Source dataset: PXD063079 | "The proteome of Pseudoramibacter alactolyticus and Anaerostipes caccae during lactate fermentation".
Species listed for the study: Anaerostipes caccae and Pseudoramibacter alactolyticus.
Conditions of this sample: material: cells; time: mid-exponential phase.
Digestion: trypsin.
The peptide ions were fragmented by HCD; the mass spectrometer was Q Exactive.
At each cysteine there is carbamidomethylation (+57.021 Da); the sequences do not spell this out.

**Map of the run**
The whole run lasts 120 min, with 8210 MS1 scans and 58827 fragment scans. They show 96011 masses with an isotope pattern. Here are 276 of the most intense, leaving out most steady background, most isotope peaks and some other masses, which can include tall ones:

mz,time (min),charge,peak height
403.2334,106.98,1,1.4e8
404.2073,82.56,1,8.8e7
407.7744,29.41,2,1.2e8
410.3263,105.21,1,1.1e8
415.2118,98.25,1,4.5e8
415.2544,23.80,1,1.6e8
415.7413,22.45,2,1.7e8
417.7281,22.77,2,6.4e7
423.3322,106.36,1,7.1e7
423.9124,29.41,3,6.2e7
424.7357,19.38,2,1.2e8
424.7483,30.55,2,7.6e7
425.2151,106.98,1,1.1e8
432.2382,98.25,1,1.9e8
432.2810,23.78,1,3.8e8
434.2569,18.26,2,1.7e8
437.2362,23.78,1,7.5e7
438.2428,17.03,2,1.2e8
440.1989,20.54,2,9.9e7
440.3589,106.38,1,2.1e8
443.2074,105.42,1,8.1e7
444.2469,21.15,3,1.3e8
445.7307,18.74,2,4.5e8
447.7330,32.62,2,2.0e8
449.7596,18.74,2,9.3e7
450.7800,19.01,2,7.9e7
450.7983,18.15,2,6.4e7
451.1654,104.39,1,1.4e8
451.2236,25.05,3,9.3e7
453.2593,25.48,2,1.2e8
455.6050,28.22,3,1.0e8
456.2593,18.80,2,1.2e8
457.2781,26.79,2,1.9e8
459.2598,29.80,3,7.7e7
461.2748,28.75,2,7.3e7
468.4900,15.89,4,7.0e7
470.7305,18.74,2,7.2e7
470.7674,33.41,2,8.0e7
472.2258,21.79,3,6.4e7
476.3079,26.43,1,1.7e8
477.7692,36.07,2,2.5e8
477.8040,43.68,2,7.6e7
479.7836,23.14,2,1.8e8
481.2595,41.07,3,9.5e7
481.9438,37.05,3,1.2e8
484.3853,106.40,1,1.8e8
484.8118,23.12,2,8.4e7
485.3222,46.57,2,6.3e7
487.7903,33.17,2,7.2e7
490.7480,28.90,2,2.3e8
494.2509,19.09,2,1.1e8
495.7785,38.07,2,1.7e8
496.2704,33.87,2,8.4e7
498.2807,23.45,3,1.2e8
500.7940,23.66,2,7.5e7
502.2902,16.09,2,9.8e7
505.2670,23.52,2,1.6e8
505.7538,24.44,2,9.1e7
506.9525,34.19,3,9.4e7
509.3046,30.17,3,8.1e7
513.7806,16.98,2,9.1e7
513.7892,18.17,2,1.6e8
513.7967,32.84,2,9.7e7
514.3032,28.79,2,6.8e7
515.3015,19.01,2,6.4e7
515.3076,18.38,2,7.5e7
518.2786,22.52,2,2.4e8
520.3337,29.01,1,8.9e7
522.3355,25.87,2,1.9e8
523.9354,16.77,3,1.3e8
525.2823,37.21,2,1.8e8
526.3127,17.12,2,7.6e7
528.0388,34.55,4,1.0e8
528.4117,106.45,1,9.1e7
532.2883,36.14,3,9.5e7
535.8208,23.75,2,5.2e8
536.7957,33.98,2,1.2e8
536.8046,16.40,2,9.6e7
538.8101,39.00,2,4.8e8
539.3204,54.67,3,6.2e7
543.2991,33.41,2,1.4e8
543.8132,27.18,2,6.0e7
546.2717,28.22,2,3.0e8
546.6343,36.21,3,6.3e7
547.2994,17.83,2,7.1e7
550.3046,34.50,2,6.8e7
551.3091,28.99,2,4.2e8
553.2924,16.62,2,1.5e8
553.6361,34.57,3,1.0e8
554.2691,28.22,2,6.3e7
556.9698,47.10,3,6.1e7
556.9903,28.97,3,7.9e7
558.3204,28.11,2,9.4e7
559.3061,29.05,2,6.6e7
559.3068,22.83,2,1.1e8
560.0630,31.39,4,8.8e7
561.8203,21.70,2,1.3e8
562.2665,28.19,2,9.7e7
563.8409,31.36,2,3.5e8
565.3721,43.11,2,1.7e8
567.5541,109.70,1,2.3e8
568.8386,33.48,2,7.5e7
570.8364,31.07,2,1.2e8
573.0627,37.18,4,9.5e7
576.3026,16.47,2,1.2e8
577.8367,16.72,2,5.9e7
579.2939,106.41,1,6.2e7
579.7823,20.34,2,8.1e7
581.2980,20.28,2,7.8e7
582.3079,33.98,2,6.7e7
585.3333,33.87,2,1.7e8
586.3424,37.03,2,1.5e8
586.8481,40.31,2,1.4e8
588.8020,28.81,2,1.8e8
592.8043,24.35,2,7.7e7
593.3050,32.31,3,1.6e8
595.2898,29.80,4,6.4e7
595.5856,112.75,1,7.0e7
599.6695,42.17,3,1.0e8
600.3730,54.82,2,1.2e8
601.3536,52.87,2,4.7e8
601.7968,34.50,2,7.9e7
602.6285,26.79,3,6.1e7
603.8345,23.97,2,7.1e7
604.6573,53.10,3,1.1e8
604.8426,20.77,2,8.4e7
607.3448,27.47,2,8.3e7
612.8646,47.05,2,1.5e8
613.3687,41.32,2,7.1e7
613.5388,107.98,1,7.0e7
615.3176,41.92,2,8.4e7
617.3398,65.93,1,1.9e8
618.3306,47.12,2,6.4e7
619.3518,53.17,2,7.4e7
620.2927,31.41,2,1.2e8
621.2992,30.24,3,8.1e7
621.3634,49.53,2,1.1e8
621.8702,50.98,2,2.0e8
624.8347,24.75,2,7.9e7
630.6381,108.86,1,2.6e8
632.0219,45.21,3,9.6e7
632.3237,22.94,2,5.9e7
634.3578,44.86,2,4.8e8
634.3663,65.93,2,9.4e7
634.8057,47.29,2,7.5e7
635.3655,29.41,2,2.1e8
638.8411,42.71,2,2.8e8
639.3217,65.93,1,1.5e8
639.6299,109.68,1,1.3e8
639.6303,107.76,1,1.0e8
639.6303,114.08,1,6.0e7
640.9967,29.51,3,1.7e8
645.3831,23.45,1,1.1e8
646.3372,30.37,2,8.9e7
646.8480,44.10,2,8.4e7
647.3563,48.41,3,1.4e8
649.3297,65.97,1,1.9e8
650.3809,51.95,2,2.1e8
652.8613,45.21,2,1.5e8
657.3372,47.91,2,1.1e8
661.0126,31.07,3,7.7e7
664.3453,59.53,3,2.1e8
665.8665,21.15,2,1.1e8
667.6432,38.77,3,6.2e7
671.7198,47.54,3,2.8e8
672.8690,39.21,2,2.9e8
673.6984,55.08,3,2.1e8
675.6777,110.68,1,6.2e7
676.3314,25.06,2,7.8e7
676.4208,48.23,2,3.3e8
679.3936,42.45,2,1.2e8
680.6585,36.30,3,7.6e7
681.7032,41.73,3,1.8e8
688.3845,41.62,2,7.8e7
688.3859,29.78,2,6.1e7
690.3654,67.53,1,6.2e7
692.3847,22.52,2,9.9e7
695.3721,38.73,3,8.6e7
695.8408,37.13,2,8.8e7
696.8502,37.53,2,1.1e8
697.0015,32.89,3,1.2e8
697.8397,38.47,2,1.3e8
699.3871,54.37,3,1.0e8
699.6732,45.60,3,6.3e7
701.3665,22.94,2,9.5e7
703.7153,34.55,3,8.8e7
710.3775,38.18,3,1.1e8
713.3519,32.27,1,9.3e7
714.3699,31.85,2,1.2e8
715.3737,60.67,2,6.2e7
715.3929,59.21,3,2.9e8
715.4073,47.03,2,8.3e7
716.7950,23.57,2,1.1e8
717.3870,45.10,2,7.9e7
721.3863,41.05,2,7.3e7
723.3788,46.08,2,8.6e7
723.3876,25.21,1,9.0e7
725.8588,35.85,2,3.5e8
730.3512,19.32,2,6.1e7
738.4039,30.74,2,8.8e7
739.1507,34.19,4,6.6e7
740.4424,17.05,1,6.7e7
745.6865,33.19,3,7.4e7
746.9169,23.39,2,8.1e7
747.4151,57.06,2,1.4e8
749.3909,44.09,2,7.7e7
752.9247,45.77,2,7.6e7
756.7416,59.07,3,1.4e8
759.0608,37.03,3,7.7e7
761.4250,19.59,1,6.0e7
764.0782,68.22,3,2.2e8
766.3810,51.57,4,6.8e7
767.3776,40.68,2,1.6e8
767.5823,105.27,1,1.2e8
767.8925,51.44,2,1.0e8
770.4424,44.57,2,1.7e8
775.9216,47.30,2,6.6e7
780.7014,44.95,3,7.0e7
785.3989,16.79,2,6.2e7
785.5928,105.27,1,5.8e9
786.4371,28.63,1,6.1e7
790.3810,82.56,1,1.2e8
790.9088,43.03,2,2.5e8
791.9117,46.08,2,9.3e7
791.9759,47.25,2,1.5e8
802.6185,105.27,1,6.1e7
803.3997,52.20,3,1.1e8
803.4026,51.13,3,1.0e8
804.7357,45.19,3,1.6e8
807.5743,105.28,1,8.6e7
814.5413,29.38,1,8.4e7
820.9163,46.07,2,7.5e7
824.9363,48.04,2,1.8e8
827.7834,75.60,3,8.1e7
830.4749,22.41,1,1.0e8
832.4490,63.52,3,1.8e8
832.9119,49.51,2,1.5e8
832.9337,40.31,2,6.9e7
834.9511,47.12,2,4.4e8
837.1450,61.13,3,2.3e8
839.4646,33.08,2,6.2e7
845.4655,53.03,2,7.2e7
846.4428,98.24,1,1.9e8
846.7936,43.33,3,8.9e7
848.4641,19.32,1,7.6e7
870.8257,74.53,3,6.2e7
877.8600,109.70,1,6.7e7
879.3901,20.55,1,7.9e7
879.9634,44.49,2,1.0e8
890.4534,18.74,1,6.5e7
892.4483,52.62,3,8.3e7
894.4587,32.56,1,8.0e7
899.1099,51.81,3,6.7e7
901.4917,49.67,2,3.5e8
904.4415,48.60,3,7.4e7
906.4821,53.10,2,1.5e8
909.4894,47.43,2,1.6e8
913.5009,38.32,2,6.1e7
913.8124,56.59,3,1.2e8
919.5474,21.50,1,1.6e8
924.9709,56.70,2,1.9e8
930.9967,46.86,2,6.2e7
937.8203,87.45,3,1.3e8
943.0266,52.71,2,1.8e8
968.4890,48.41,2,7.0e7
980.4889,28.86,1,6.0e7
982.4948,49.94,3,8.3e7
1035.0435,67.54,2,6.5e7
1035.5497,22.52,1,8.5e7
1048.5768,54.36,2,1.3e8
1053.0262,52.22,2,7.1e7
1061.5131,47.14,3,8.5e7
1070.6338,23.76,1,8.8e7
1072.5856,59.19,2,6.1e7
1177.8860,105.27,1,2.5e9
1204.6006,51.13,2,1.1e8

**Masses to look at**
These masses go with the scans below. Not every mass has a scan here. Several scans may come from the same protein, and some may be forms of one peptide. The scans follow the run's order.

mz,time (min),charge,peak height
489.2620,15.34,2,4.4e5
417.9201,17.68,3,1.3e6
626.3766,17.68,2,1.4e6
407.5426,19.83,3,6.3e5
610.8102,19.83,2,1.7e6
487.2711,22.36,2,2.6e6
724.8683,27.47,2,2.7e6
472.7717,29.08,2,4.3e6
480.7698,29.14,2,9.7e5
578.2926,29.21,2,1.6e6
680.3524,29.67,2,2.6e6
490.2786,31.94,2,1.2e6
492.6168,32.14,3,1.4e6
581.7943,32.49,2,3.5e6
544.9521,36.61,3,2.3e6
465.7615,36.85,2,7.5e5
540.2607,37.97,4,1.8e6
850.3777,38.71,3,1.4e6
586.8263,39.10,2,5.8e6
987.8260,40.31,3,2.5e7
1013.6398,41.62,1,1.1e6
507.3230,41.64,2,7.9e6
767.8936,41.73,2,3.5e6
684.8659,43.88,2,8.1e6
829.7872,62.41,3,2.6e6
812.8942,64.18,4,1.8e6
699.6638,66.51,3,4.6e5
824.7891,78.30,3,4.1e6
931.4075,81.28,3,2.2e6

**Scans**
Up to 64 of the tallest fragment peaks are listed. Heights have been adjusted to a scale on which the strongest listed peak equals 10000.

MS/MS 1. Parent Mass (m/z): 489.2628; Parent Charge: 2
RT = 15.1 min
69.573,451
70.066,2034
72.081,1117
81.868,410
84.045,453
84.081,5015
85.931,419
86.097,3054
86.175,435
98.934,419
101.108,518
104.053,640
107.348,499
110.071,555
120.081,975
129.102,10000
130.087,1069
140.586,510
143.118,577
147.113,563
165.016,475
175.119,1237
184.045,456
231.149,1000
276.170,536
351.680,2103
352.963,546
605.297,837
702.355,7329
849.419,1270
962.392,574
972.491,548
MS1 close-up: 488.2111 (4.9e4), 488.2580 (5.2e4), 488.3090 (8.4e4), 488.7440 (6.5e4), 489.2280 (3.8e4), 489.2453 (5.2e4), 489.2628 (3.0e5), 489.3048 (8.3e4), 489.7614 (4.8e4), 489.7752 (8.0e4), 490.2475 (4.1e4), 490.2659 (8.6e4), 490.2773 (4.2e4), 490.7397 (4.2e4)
Possible identities: {"KFPGTNSAR": 0.99}
Protein: Tetratricopeptide repeat protein (ANACAC_00119, B0M9F6, Anaerostipes caccae)
Peak identities: imm. P (70.07); imm. K-17 (84.08); a1 (101.11); imm. F (120.08); y1 (175.12); b2 (276.17); y7^2 (351.68); y6 (605.30); y7 (702.36); y8 (849.42)

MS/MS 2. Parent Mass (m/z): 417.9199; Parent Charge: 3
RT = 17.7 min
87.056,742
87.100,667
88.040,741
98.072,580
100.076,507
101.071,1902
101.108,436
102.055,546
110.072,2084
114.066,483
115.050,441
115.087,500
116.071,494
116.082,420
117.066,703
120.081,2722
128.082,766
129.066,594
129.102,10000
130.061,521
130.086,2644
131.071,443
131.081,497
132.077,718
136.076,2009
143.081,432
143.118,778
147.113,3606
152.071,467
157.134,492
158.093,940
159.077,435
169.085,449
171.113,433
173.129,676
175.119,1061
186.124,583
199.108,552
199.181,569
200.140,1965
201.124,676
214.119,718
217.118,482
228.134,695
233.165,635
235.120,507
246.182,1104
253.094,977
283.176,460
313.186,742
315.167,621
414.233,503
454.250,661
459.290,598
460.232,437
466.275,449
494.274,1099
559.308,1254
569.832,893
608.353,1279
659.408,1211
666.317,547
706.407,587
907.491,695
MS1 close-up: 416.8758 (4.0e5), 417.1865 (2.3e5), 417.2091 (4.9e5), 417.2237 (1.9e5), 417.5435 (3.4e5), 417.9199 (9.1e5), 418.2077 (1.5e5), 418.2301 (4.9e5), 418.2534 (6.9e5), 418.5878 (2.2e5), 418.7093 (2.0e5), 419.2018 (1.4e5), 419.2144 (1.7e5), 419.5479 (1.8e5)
Possible identities: {"LKDHVTVNVVK": 0.99}
Protein: Poly(Hydroxyalcanoate) granule associated protein (Phasin) (ANACAC_01773, B0MDY0, Anaerostipes caccae)
Peak identities: imm. N (87.06); imm. D (88.04); imm. K (101.11); imm. H (110.07); y1-18 (129.10); y1-17 (130.09); y1 (147.11); y3^2 (173.13); y2 (246.18); int(VNV) (313.19); int(TVN) (315.17); int(VTVN) (414.23); b8^2 (454.25); y4 (459.29); a4 (466.28); b4 (494.27); y10^2 (569.83); y6 (659.41); b8 (907.49)

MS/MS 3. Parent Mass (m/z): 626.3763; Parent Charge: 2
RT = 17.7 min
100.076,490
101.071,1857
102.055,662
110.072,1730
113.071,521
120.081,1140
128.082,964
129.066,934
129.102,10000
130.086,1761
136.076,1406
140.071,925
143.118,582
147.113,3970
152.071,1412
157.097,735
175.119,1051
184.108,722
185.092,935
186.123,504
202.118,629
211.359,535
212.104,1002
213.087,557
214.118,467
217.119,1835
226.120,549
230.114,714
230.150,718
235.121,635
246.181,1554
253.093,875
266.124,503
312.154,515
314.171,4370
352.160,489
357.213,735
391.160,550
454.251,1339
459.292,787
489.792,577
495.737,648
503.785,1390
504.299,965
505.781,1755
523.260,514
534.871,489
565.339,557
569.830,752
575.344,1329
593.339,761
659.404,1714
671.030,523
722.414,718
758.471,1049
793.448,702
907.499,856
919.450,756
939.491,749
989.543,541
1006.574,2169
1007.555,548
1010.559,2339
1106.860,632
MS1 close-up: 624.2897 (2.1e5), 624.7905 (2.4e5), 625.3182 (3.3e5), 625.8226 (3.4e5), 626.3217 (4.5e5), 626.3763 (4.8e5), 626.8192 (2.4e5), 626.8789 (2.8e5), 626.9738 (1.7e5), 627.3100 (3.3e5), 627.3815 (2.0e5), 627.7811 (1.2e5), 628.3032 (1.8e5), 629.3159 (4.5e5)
The same neutral mass as scan 2, in a different charge state and at about the same time. Recurring here: that scan's b8, b8^2, y1, y2, y4, y6 and y10^2.
Possible identities: {"LKDHVTVNVVK": 0.99}
Protein: Poly(Hydroxyalcanoate) granule associated protein (Phasin) (ANACAC_01773, B0MDY0, Anaerostipes caccae)
Peak identities: imm. H (110.07); y1-18 (129.10); y1-17 (130.09); y1 (147.11); y2 (246.18); int(DHV) (352.16); b3 (357.21); b8^2 (454.25); y4 (459.29); b9^2 (503.79); y9^2 (505.78); y10^2 (569.83); b5 (593.34); y6 (659.40); y7 (758.47); b7 (793.45); b8 (907.50); b9-17 (989.54); b9 (1006.57); y9 (1010.56)

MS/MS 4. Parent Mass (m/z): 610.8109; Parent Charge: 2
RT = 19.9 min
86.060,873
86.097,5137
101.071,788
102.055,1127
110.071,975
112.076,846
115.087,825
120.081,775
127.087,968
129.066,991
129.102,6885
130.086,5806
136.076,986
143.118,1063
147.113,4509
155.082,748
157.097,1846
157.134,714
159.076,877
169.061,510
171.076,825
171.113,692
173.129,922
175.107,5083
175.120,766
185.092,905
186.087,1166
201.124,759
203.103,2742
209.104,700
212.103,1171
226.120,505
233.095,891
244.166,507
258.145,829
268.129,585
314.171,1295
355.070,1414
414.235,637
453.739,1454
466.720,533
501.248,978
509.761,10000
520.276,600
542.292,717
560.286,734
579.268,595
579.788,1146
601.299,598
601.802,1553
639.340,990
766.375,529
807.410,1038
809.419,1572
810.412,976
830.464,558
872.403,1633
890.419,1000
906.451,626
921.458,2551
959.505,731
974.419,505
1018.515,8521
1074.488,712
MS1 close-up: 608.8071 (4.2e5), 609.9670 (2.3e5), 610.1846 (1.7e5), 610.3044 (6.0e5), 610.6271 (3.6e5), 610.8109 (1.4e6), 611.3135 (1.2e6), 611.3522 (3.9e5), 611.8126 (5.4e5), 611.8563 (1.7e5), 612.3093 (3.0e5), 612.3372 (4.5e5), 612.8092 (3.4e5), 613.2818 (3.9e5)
Possible identities: {"TTPNMRPFEK": 0.99}
Protein: Probable nicotinate-nucleotide pyrophosphorylase [carboxylating] (nadC, B0MAU4, Anaerostipes caccae)
Peak identities: imm. E (102.06); imm. F (120.08); y1-18 (129.10); y1-17 (130.09); y1 (147.11); a2 (175.11); b2-18 (185.09); b2 (203.10); int(PN) (212.10); y2-18 (258.15); y8-17^2 (501.25); y8^2 (509.76); y4 (520.28); y9^2 (560.29); precursor-18^2 (601.80); y6 (807.41); y7 (921.46); y8 (1018.52)

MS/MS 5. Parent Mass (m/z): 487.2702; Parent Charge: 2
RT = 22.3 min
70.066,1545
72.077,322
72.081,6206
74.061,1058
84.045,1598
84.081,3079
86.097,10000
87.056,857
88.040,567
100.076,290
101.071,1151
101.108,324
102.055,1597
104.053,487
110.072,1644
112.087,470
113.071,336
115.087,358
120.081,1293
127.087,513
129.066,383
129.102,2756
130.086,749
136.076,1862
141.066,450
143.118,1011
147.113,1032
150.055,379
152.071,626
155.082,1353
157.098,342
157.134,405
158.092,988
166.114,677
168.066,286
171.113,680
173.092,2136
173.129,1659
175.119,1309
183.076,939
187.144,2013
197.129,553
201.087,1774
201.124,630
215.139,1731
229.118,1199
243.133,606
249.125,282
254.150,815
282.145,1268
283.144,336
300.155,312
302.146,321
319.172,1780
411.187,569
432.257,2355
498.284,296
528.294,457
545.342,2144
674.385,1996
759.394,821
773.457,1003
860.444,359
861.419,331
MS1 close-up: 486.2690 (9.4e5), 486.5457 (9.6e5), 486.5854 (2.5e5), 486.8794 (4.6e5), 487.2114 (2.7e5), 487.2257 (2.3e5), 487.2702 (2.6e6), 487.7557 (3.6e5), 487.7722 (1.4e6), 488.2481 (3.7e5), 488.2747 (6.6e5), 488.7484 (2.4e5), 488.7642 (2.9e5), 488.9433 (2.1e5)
Possible identities: {"EAVEIIGSR": 0.99}
Protein: Probable nicotinate-nucleotide pyrophosphorylase [carboxylating] (nadC, B0MAU4, Anaerostipes caccae)
Peak identities: imm. V (72.08); imm. E-18 (84.05); imm. L/I (86.10); a1 (102.06); imm. R-17 (112.09); int(AV-28) (143.12); y1-17 (158.09); int(AV) (171.11); a2 (173.09); y1 (175.12); b2-18 (183.08); b2 (201.09); int(VE-28) (201.12); int(EI-28) (215.14); int(VE) (229.12); int(EI) (243.13); b3-18 (282.15); b3 (300.16); y3-17 (302.15); y3 (319.17); b4-18 (411.19); y4 (432.26); y5 (545.34); y6 (674.39); y7 (773.46)

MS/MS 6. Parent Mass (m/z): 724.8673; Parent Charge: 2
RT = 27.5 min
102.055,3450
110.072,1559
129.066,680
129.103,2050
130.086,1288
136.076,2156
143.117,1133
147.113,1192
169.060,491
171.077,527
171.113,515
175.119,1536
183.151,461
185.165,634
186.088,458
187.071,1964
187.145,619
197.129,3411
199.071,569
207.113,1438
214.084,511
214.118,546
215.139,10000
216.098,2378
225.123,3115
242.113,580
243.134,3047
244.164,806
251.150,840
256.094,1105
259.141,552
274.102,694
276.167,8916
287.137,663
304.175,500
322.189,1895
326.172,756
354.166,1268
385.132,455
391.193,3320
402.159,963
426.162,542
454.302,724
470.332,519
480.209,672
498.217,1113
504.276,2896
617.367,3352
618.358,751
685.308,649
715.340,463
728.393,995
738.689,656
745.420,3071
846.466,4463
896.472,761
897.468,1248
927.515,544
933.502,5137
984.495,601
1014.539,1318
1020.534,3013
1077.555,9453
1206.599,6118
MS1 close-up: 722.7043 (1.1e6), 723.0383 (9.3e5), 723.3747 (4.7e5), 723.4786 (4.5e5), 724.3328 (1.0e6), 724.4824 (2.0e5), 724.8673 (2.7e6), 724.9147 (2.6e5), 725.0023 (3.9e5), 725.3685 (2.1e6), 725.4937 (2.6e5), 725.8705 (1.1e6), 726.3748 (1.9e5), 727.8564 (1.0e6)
Possible identities: {"ELEGSSTQLLDTR": 0.99}
Protein: Probable nicotinate-nucleotide pyrophosphorylase [carboxylating] (nadC, B0MAU4, Anaerostipes caccae)
Peak identities: a1 (102.06); int(EG-18) (169.06); y1 (175.12); int(EG) (187.07); a2 (215.14); b2-18 (225.12); b2 (243.13); int(EGS-18) (256.09); y2-17 (259.14); int(EGS) (274.10); y2 (276.17); b3-18 (354.17); y3 (391.19); b5-18 (498.22); y4 (504.28); y5 (617.37); y6-17 (728.39); y6 (745.42); y7 (846.47); y8 (933.50); y9 (1020.53); y10 (1077.56); y11 (1206.60)

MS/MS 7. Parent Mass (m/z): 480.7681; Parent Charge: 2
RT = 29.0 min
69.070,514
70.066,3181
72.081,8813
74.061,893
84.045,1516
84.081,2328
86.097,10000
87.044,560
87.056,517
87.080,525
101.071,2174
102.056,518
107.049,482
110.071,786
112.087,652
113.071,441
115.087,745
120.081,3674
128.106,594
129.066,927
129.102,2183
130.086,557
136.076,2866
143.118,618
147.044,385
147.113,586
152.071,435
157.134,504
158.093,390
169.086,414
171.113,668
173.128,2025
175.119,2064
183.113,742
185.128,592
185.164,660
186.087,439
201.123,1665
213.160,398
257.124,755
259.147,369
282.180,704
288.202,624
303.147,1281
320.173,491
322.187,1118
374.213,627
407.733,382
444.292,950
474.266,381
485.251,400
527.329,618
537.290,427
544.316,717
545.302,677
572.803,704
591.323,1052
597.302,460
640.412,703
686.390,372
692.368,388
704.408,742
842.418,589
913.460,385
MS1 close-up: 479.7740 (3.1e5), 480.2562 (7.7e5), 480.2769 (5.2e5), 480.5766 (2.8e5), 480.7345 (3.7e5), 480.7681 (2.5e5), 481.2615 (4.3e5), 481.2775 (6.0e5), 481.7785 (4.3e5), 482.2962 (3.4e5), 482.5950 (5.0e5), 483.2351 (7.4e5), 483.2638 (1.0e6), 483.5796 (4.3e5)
Possible identities: {"AGQLM(ox)GVLR": 0.99}
Protein: Probable nicotinate-nucleotide pyrophosphorylase [carboxylating] (nadC, B0MAU4, Anaerostipes caccae)
Peak identities: imm. V (72.08); imm. Q-17 (84.05); imm. L/I (86.10); a2 (101.07); imm. R-17 (112.09); b2 (129.07); y1-17 (158.09); y1 (175.12); b3 (257.12); y2 (288.20); y4 (444.29); y5-64 (527.33); y5 (591.32); y6-64 (640.41); y6 (704.41)

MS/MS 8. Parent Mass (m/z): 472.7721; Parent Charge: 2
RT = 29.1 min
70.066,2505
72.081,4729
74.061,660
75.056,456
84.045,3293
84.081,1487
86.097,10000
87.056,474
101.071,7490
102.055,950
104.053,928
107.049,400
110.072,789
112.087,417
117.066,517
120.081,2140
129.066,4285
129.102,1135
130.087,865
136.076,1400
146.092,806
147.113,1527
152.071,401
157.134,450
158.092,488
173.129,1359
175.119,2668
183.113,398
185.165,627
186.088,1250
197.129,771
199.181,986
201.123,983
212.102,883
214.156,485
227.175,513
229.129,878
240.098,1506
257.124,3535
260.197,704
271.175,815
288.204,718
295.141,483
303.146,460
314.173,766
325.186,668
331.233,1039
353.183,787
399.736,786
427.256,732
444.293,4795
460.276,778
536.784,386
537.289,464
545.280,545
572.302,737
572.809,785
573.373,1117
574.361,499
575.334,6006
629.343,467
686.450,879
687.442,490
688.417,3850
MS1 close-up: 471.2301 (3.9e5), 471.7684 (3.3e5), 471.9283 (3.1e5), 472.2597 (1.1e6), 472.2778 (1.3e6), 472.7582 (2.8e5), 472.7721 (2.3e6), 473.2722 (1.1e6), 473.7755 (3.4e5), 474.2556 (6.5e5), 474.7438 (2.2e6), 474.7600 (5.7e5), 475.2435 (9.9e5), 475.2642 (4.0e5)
Relative to scan 7, this peptide measures about 15.99 Da lighter. Shared peaks include scan 7's b2, b3, y1, y2 and y4. Shifted by that mass: scan 7's y5 to 575.33, y6 to 688.42.
Possible identities: {"AGQLMGVLR": 0.99}
Protein: Probable nicotinate-nucleotide pyrophosphorylase [carboxylating] (nadC, B0MAU4, Anaerostipes caccae)
Peak identities: imm. V (72.08); imm. Q-17 (84.05); imm. L/I (86.10); a2 (101.07); imm. M (104.05); imm. R-17 (112.09); b2 (129.07); y1-17 (158.09); y1 (175.12); int(GQ) (186.09); a3 (229.13); b3-17 (240.10); b3 (257.12); y2-17 (271.18); y2 (288.20); b4-17 (353.18); y4 (444.29); y5 (575.33); y6 (688.42)

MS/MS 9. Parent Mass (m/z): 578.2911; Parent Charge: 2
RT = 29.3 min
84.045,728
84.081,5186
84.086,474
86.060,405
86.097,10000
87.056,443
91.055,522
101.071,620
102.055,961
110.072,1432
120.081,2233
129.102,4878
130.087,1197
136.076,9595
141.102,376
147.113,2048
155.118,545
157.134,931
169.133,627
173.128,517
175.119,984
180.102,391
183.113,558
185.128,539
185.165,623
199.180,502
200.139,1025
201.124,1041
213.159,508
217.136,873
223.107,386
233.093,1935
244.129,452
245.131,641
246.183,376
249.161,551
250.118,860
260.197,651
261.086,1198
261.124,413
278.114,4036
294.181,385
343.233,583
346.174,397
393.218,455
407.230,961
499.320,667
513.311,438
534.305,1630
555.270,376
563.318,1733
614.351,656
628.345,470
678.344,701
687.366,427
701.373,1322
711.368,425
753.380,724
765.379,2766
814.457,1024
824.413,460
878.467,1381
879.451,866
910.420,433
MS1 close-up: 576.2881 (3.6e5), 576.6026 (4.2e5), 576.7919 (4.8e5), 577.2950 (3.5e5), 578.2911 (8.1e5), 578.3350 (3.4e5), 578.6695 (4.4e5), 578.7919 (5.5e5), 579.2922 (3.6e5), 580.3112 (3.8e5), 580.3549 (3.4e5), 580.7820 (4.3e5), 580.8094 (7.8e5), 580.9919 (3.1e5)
Possible identities: {"YNLSDGVM(ox)LK": 0.99}
Protein: Probable nicotinate-nucleotide pyrophosphorylase [carboxylating] (nadC, B0MAU4, Anaerostipes caccae)
Peak identities: imm. K-17 (84.08); imm. L/I (86.10); imm. N (87.06); y1-18 (129.10); y1-17 (130.09); imm. Y (136.08); y1 (147.11); int(LS-28) (173.13); int(LS-18) (183.11); int(LS) (201.12); a2 (250.12); y2 (260.20); b2-17 (261.09); int(M(ox)L) (261.12); b2 (278.11); y3-64 (343.23); y3 (407.23); y5-64 (499.32); y5 (563.32); y6-64 (614.35); y6 (678.34); y7 (765.38); y8 (878.47)

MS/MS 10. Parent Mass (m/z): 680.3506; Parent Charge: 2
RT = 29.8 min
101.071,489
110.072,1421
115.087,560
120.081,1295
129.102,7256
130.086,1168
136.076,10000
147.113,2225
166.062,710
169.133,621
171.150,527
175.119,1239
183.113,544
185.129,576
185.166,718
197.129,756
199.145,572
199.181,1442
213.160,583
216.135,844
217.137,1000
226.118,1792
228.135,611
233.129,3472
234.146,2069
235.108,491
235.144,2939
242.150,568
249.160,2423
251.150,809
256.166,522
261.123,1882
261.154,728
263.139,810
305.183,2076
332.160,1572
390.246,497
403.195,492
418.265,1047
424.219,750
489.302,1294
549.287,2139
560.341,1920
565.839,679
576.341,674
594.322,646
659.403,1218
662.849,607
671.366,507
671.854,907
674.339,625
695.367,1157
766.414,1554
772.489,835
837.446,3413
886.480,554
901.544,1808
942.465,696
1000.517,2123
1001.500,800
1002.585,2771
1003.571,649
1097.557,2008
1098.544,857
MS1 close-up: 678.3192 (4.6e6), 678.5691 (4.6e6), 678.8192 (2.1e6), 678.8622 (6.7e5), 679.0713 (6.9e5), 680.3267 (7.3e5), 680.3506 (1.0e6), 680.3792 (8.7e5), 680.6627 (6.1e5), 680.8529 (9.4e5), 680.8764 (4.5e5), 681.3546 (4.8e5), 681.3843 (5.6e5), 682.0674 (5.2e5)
Possible identities: {"VYPYAATGLYNK": 0.99}
Protein: Tetratricopeptide repeat protein (ANACAC_00119, B0M9F6, Anaerostipes caccae)
Peak identities: y1-18 (129.10); y1-17 (130.09); imm. Y (136.08); y1 (147.11); a2 (235.14); y2 (261.15); b2 (263.14); int(PYA) (332.16); int(PYAA) (403.20); y3 (424.22); y10^2 (549.29); y5 (594.32); y6 (695.37); y7 (766.41); y8 (837.45); y9 (1000.52); y10 (1097.56)

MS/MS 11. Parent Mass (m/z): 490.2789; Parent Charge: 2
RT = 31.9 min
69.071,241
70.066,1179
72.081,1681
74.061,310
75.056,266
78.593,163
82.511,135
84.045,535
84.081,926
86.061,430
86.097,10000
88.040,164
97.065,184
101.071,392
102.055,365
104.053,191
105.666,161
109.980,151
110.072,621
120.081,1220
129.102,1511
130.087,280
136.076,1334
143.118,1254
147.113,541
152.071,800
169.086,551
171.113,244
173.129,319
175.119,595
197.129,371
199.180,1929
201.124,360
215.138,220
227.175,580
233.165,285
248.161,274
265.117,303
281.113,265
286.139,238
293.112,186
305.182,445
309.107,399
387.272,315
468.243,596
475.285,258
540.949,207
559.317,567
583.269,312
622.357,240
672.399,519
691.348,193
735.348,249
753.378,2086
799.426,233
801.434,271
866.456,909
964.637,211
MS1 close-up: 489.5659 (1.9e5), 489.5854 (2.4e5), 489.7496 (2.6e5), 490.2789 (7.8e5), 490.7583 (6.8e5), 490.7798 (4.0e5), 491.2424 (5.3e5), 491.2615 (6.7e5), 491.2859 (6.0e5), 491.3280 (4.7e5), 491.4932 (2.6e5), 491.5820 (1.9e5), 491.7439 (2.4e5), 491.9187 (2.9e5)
Possible identities: {"ILGLDYGTK": 0.99}
Protein: Putative pre-16S rRNA nuclease (ANACAC_01782, B0MDY9, Anaerostipes caccae)
Peak identities: imm. T (74.06); imm. K-17 (84.08); imm. L/I (86.10); imm. D (88.04); y1-18 (129.10); y1-17 (130.09); imm. Y (136.08); int(LG-28) (143.12); y1 (147.11); int(LG) (171.11); a2 (199.18); b2 (227.18); y2 (248.16); int(GLD) (286.14); y3 (305.18); y4 (468.24); y5 (583.27); y7 (753.38); y8 (866.46)

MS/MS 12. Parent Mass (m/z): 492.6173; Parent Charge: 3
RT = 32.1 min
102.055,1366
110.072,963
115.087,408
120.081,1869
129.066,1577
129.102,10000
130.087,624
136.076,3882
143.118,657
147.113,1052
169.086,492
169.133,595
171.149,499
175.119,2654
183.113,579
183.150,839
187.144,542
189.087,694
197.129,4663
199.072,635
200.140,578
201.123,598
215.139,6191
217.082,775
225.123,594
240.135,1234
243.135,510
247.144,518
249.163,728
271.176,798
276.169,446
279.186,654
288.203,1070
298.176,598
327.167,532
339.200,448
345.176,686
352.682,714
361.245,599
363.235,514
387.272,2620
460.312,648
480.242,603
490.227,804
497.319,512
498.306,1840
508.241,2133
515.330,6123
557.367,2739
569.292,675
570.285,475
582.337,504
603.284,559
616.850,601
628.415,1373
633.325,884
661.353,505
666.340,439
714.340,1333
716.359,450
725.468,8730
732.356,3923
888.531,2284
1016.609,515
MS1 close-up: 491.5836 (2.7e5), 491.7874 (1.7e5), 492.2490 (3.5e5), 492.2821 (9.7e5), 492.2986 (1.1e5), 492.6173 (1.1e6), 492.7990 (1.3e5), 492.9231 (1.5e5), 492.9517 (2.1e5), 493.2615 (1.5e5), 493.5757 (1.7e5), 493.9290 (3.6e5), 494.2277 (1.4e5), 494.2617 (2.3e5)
Possible identities: {"EISEKYPLQVIR via the M+1 peak": 0.99}
Protein: Cysteine--tRNA ligase (cysS, B0MA36, Anaerostipes caccae)
Peak identities: a1 (102.06); imm. Y (136.08); y1 (175.12); int(IS-18) (183.11); int(SE-28) (189.09); int(SE-18) (199.07); int(IS) (201.12); a2 (215.14); int(SE) (217.08); b2-18 (225.12); b2 (243.14); y2-17 (271.18); y2 (288.20); int(SEK-18) (327.17); int(PLQ) (339.20); int(SEK) (345.18); y6^2 (363.24); y3 (387.27); y4-18 (497.32); y4-17 (498.31); int(SEKY) (508.24); y4 (515.33); b5-18 (569.29); y10^2 (616.85); y5 (628.42); y6 (725.47); b6-18 (732.36); y7 (888.53)

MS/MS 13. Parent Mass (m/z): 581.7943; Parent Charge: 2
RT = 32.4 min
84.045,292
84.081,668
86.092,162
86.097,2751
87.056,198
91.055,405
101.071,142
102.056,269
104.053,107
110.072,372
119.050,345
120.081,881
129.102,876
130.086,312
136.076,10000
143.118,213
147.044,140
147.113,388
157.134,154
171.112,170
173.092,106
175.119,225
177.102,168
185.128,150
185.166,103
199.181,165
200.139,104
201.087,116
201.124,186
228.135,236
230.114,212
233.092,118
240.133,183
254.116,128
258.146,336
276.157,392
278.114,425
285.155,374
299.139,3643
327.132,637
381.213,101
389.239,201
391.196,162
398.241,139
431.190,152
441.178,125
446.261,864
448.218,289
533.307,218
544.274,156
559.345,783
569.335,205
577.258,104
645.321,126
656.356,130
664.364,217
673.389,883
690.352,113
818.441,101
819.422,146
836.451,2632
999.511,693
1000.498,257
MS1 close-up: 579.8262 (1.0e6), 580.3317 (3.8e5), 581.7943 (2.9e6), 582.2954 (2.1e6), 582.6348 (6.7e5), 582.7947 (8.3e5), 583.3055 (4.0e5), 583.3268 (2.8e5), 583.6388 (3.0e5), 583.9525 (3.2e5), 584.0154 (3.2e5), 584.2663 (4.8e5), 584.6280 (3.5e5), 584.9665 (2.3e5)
Possible identities: {"YYYNLGLEK": 0.99}
Protein: Tetratricopeptide repeat protein (ANACAC_00119, B0M9F6, Anaerostipes caccae)
Peak identities: imm. E-18 (84.05); imm. K-17 (84.08); imm. L/I (86.10); imm. N (87.06); imm. E (102.06); y1-18 (129.10); y1-17 (130.09); imm. Y (136.08); int(LG-28) (143.12); y1 (147.11); int(LG) (171.11); int(NL-28) (200.14); int(NL) (228.14); y2-18 (258.15); y2 (276.16); int(YN) (278.11); int(NLG) (285.16); a2 (299.14); b2 (327.13); y3 (389.24); int(YNL) (391.20); int(NLGL) (398.24); int(YYN) (441.18); y4 (446.26); int(YNLG) (448.22); y5 (559.35); y6-17 (656.36); y6 (673.39); y7-18 (818.44); y7-17 (819.42); y7 (836.45); y8 (999.51)

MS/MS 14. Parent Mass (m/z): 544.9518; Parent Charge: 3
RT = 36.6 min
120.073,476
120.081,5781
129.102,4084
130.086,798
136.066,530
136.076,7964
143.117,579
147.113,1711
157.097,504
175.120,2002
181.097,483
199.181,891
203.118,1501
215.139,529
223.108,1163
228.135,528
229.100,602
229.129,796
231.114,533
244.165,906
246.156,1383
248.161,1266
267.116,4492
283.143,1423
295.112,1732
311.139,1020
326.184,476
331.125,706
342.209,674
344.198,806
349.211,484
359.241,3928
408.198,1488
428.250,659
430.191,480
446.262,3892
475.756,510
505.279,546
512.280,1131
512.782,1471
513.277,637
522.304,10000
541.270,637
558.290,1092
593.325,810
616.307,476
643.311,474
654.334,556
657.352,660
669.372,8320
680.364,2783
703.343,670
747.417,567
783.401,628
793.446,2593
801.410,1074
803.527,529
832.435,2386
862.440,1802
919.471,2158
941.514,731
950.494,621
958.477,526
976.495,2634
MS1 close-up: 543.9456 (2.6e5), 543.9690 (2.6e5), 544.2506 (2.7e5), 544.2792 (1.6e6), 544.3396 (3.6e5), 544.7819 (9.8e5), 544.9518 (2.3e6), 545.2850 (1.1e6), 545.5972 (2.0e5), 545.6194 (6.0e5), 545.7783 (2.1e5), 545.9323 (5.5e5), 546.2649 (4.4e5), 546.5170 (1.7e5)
Possible identities: {"VKDTNVGSYFYLAR": 0.99}
Protein: Tetratricopeptide repeat protein (ANACAC_00119, B0M9F6, Anaerostipes caccae)
Peak identities: imm. F (120.08); int(VG-28) (129.10); imm. Y (136.08); int(VG) (157.10); y1 (175.12); y2-17 (229.13); y2 (246.16); int(YF-28) (283.14); int(YF) (311.14); int(DTN) (331.13); y3-17 (342.21); y3 (359.24); int(DTNV) (430.19); y4-17 (505.28); y4 (522.30); b5 (558.29); b6 (657.35); y5 (669.37); y12^2 (703.34); b8-18 (783.40); b8 (801.41); y6 (832.44); y7 (919.47); y8-18 (958.48); y8 (976.50)

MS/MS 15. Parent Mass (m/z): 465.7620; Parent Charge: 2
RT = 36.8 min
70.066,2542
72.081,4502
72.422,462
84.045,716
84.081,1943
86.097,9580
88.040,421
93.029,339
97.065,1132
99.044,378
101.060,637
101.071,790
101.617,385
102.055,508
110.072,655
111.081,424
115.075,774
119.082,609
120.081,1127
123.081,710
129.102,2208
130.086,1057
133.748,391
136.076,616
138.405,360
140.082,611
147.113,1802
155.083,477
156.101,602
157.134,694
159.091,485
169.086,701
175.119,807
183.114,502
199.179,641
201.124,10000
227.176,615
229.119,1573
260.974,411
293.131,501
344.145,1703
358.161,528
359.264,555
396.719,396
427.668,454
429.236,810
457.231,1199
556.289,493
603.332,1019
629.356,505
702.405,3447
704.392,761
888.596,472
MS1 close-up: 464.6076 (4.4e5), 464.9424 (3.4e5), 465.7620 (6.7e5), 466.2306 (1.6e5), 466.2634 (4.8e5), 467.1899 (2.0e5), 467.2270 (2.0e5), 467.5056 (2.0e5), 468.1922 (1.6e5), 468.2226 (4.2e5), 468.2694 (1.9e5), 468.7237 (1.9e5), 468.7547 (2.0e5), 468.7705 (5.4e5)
Possible identities: {"DIVEDLVK": 0.75}
Protein: Poly(Hydroxyalcanoate) granule associated protein (Phasin) (ANACAC_01773, B0MDY0, Anaerostipes caccae), if the peptide is right
Peak identities: imm. V (72.08); imm. E-18 (84.05); imm. K-17 (84.08); imm. L/I (86.10); a1 (88.04); imm. E (102.06); y1-18 (129.10); y1-17 (130.09); y1 (147.11); a2 (201.12); b2 (229.12); int(VED) (344.15); int(EDL) (358.16); y3 (359.26); a4 (429.24); b4 (457.23); y5 (603.33); y6 (702.41)

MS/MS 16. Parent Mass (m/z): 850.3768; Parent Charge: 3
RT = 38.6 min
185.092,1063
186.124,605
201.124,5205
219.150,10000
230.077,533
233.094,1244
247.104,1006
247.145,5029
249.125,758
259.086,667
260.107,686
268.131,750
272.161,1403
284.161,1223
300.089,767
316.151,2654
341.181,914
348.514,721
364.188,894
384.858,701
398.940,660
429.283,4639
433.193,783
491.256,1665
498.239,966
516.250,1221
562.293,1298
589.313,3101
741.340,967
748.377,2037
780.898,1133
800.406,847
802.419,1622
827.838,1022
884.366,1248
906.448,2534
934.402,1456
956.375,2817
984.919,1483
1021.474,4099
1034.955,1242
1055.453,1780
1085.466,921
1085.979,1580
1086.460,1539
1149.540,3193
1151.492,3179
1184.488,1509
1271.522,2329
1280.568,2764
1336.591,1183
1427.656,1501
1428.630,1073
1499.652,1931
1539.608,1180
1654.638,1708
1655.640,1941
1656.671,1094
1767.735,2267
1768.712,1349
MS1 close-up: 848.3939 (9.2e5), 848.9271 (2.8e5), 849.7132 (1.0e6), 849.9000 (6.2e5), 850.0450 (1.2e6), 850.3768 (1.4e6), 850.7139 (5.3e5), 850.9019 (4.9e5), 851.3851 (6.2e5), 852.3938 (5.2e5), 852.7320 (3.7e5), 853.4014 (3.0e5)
Possible identities: no reliable match

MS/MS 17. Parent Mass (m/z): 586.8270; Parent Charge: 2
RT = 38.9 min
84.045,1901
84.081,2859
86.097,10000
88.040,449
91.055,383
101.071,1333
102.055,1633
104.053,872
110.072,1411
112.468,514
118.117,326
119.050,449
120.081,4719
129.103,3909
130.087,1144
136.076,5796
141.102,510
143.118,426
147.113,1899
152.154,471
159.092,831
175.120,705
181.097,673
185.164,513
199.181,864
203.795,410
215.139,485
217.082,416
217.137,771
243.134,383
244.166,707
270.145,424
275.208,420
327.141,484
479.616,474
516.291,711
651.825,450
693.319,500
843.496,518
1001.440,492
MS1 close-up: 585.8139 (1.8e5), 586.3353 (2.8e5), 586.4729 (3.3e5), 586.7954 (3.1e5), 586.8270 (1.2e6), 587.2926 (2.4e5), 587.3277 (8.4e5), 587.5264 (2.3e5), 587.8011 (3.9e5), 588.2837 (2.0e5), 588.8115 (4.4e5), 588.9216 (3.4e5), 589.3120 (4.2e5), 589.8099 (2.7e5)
Possible identities: none found

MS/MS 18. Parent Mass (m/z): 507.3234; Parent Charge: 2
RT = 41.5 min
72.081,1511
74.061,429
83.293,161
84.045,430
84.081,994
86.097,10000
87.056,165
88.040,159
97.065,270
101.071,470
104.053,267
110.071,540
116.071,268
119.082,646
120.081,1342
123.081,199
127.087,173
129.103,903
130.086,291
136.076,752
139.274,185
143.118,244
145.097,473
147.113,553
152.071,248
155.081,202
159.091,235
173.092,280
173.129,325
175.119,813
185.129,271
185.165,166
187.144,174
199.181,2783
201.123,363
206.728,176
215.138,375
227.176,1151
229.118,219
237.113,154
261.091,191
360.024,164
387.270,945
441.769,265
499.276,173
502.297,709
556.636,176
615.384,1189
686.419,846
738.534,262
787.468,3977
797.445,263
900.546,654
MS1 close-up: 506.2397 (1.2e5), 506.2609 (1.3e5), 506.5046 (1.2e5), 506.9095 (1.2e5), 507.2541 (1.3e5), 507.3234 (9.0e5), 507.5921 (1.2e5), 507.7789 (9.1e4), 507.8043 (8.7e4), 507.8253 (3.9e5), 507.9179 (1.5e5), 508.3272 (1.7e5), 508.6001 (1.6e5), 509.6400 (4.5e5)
Possible identities: {"ILTAIDLVR": 0.99}
Protein: Cysteine--tRNA ligase (cysS, B0MA36, Anaerostipes caccae)
Peak identities: imm. V (72.08); imm. T (74.06); imm. L/I (86.10); imm. D (88.04); int(TA-28) (145.10); int(TA-18) (155.08); int(TA) (173.09); y1 (175.12); int(AI) (185.13); int(LT-28) (187.14); a2 (199.18); int(ID-28) (201.12); int(LT) (215.14); b2 (227.18); int(ID) (229.12); y3 (387.27); y8-18^2 (441.77); y4 (502.30); y5 (615.38); y6 (686.42); y7 (787.47); y8 (900.55)

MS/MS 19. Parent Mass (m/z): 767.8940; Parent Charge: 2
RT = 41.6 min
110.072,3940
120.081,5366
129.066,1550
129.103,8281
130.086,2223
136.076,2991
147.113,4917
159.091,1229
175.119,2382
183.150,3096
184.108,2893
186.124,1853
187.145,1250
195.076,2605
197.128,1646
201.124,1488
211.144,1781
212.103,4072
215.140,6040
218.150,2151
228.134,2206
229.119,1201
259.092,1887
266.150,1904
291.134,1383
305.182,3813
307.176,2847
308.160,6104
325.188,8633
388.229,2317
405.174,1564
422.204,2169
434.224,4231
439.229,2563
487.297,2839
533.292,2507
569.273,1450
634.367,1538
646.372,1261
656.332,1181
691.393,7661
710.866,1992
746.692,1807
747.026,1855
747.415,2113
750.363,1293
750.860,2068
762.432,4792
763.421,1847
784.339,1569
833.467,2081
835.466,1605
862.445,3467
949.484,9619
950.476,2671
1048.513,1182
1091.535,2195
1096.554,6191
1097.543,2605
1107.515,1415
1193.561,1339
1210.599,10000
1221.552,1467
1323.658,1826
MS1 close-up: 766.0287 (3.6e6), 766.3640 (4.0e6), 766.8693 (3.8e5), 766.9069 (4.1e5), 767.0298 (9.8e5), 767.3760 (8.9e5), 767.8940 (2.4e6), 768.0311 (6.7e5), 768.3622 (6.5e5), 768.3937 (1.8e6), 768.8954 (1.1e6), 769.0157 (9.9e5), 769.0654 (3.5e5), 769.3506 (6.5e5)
Possible identities: {"NPLNFSDTLVESAK": 0.99}
Protein: Cysteine--tRNA ligase (cysS, B0MA36, Anaerostipes caccae)
Peak identities: imm. F (120.08); y1-18 (129.10); y1-17 (130.09); y1 (147.11); int(PL-28) (183.15); a2 (184.11); int(TL-28) (187.15); b2-17 (195.08); int(TL-18) (197.13); y2-17 (201.12); int(PL) (211.14); b2 (212.10); int(TL) (215.14); y2 (218.15); int(LN) (228.13); int(VE) (229.12); y3 (305.18); b3-18 (307.18); b3-17 (308.16); b3 (325.19); b4-17 (422.20); y4 (434.22); b4 (439.23); y5 (533.29); b5-17 (569.27); y6 (646.37); y13^2 (710.87); y7 (747.42); y8 (862.45); y9 (949.48); y10 (1096.55); y11-17 (1193.56); y11 (1210.60); y12 (1323.66)

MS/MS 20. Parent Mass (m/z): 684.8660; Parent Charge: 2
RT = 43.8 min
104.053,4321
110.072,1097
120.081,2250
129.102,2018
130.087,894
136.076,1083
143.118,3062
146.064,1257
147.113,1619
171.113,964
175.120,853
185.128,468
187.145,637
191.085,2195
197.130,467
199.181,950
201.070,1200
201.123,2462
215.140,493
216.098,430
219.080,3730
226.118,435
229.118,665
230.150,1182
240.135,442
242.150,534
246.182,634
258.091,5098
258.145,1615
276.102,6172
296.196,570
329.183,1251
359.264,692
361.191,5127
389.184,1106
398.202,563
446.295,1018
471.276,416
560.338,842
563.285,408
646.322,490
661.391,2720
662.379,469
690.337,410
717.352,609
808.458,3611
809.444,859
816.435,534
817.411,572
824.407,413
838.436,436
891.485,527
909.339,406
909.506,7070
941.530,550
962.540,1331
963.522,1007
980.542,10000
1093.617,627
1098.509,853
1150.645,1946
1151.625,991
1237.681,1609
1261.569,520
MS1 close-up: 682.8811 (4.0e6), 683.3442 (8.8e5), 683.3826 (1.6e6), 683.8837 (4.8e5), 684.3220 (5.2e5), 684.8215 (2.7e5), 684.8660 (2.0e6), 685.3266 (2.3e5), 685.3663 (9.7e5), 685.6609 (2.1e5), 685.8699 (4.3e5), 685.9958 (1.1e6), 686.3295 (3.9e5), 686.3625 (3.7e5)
Possible identities: {"MSGIATFTNSLVK": 0.99}
Protein: Probable nicotinate-nucleotide pyrophosphorylase [carboxylating] (nadC, B0MAU4, Anaerostipes caccae)
Peak identities: imm. M (104.05); imm. F (120.08); y1-18 (129.10); y1-17 (130.09); int(GI-28) (143.12); y1 (147.11); int(GI) (171.11); int(IA) (185.13); a2 (191.09); b2-18 (201.07); int(SL) (201.12); int(TN) (216.10); b2 (219.08); int(SGI-18) (240.14); int(GIA) (242.15); y2 (246.18); b3-18 (258.09); int(SGI) (258.15); b3 (276.10); int(SGIA) (329.18); y3 (359.26); a4 (361.19); b4 (389.18); y4 (446.30); y5 (560.34); y6 (661.39); b7-18 (690.34); y7 (808.46); y8-18 (891.49); y8 (909.51); y9-18 (962.54); y9-17 (963.52); y9 (980.54); y10 (1093.62); y11 (1150.65); y12 (1237.68)

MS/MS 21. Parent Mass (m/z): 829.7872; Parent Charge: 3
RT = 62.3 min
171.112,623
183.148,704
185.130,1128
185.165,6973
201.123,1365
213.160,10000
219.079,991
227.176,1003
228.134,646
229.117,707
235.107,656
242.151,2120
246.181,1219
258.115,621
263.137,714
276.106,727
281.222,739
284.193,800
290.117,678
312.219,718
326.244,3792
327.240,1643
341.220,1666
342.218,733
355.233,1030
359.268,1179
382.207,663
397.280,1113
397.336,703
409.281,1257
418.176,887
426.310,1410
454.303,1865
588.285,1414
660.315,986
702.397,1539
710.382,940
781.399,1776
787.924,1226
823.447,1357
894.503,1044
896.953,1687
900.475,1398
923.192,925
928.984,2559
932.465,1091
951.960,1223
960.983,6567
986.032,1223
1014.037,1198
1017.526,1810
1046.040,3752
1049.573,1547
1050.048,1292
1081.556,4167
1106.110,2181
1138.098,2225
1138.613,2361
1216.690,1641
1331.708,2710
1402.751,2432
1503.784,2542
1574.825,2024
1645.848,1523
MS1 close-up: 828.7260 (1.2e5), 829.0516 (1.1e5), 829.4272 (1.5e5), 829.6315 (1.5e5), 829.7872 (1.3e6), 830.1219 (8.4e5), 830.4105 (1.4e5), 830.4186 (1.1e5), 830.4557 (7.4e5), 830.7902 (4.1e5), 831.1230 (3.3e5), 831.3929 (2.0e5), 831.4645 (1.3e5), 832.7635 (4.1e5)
Possible identities: {"VLLAGIGAM(ox)AATADSAKDIVEDLVK": 0.99}
Protein: Poly(Hydroxyalcanoate) granule associated protein (Phasin) (ANACAC_01773, B0MDY0, Anaerostipes caccae)
Peak identities: int(GI) (171.11); int(LA) (185.13); a2 (185.17); int(DI-28) (201.12); b2 (213.16); int(AM(ox)) (219.08); int(LL) (227.18); int(GIG) (228.13); int(DI) (229.12); int(LAG) (242.15); y2 (246.18); int(AM(ox)A) (290.12); b3 (326.24); int(LLAG) (355.23); y3 (359.27); b4 (397.28); a5 (426.31); b5 (454.30); y6 (702.40); y15^2 (787.92); y16^2 (823.45); y17^2 (896.95); y18-64^2 (900.48); y19-64^2 (928.98); y18^2 (932.47); y19-18^2 (951.96); y19^2 (960.98); y21-64^2 (1014.04); y20^2 (1017.53); y21^2 (1046.04); y22^2 (1081.56); y23^2 (1138.10); b13-18 (1138.61); y11 (1216.69); y12 (1331.71); y13 (1402.75); y14 (1503.78); y15 (1574.83); y16 (1645.85)

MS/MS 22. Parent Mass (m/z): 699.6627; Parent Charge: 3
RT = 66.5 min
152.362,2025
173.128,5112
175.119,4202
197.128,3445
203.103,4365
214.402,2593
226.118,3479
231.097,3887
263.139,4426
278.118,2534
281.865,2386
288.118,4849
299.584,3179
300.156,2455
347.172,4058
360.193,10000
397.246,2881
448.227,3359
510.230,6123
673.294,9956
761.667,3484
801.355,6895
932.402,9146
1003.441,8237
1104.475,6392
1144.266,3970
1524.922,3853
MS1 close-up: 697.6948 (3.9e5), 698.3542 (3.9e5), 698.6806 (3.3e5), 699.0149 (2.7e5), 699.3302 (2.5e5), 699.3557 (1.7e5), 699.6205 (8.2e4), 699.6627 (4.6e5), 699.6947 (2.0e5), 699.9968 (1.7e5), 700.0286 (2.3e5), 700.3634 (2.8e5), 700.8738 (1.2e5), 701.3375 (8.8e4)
Possible identities: {"TEGIYDSLLTAMQYYGDR via the M+1 peak": 0.99}
Protein: Tetratricopeptide repeat protein (ANACAC_00119, B0M9F6, Anaerostipes caccae)
Peak identities: y1 (175.12); a2 (203.10); b2 (231.10); b3 (288.12); int(EGI) (300.16); y3 (347.17); y4 (510.23); y5 (673.29); y6 (801.36); y7 (932.40); y8 (1003.44); y9 (1104.48)

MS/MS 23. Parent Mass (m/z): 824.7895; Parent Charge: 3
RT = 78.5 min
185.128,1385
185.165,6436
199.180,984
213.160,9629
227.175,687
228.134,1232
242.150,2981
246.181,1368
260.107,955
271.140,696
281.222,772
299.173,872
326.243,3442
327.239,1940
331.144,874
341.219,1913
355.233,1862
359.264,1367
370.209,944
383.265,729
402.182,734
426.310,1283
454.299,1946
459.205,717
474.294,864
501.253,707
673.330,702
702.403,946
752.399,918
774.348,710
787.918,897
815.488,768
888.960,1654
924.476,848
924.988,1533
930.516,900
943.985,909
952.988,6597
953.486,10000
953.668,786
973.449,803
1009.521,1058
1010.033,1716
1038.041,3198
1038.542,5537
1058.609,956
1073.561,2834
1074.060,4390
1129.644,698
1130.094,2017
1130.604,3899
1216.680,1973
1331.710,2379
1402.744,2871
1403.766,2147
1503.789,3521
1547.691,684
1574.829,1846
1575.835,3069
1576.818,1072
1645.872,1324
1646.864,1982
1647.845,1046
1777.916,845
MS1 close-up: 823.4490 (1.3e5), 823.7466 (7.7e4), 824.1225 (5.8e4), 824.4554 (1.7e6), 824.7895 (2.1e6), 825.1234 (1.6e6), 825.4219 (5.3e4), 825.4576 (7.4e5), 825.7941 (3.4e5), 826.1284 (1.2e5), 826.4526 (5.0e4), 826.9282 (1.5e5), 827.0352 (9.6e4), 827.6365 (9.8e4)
Possible identities: {"VLLAGIGAMAATADSAKDIVEDLVK via the M+1 peak": 0.99}
Protein: Poly(Hydroxyalcanoate) granule associated protein (Phasin) (ANACAC_01773, B0MDY0, Anaerostipes caccae)
Peak identities: int(LA) (185.13); a2 (185.17); int(LL-28) (199.18); b2 (213.16); int(LL) (227.18); int(GIG) (228.13); int(LAG) (242.15); y2 (246.18); int(GAM) (260.11); int(AGIG) (299.17); b3 (326.24); int(GAMA) (331.14); int(LLAG) (355.23); y3 (359.26); a5 (426.31); b5 (454.30); y4 (474.29); y6 (702.40); y14^2 (752.40); y15^2 (787.92); y7 (815.49); y17^2 (888.96); y18^2 (924.48); y8 (930.52); y19-18^2 (943.99); y19^2 (952.99); y19^2 iso1 (953.49); y20^2 (1009.52); y21^2 (1038.04); y21^2 iso1 (1038.54); y9 (1058.61); y22^2 (1073.56); y22^2 iso1 (1074.06); y10 (1129.64); y23^2 (1130.09); y23^2 iso1 (1130.60); y11 (1216.68); y12 (1331.71); y13 (1402.74); y14 (1503.79); y15 (1574.83); y15 iso1 (1575.84); y16 (1645.87); y16 iso1 (1646.86)

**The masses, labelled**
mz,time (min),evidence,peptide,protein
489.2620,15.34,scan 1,KFPGTNSAR,Tetratricopeptide repeat protein (B0M9F6)
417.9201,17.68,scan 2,LKDHVTVNVVK,Poly(Hydroxyalcanoate) granule associated protein (Phasin) (B0MDY0)
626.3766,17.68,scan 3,LKDHVTVNVVK,Poly(Hydroxyalcanoate) granule associated protein (Phasin) (B0MDY0)
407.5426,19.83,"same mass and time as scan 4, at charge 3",TTPNMRPFEK,nadC
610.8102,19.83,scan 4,TTPNMRPFEK,nadC
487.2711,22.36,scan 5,EAVEIIGSR,nadC
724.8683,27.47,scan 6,ELEGSSTQLLDTR,nadC
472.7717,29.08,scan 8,AGQLMGVLR,nadC
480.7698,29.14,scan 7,AGQLM(ox)GVLR,nadC
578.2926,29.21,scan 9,YNLSDGVM(ox)LK,nadC
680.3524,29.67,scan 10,VYPYAATGLYNK,Tetratricopeptide repeat protein (B0M9F6)
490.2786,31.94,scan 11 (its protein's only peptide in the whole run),ILGLDYGTK,Putative pre-16S rRNA nuclease (B0MDY9) (rests on one peptide)
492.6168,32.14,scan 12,EISEKYPLQVIR via the M+1 peak,cysS
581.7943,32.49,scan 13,YYYNLGLEK,Tetratricopeptide repeat protein (B0M9F6)
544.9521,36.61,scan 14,VKDTNVGSYFYLAR,Tetratricopeptide repeat protein (B0M9F6)
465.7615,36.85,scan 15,DIVEDLVK (uncertain),"Poly(Hydroxyalcanoate) granule associated protein (Phasin) (B0MDY0), if the peptide is right"
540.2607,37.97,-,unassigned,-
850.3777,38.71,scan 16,unassigned,-
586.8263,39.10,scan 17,unassigned,-
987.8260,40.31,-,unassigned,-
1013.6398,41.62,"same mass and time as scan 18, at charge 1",ILTAIDLVR,cysS
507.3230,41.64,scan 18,ILTAIDLVR,cysS
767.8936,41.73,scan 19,NPLNFSDTLVESAK,cysS
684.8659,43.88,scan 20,MSGIATFTNSLVK,nadC
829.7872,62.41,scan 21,VLLAGIGAM(ox)AATADSAKDIVEDLVK,Poly(Hydroxyalcanoate) granule associated protein (Phasin) (B0MDY0)
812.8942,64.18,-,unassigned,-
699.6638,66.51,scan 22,TEGIYDSLLTAMQYYGDR via the M+1 peak,Tetratricopeptide repeat protein (B0M9F6)
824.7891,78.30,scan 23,VLLAGIGAMAATADSAKDIVEDLVK via the M+1 peak,Poly(Hydroxyalcanoate) granule associated protein (Phasin) (B0MDY0)
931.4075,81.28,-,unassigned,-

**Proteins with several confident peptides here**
- Scans 1, 10, 13, 14 and 22: 5 peptides of Tetratricopeptide repeat protein (ANACAC_00119, B0M9F6, Anaerostipes caccae). These scans cover residues 13-21, 300-317, 350-361, 384-397 and 418-426 of its 443 residues.
- Scans 2, 3, 21 and 23: 2 peptides of Poly(Hydroxyalcanoate) granule associated protein (Phasin) (ANACAC_01773, B0MDY0, Anaerostipes caccae). These scans cover residues 13-37 and 61-71 of its 118 residues. Scan 15 may belong here too.
- Scans 4, 5, 6, 7, 8, 9 and 20: 6 peptides of Probable nicotinate-nucleotide pyrophosphorylase [carboxylating] (nadC, B0MAU4, Anaerostipes caccae). These scans cover residues 77-85, 105-130, 132-141, 154-163 and 223-231 of its 279 residues.
- Scans 12, 18 and 19: 3 peptides of Cysteine--tRNA ligase (cysS, B0MA36, Anaerostipes caccae). These scans cover residues 280-291, 301-314 and 320-328 of its 466 residues.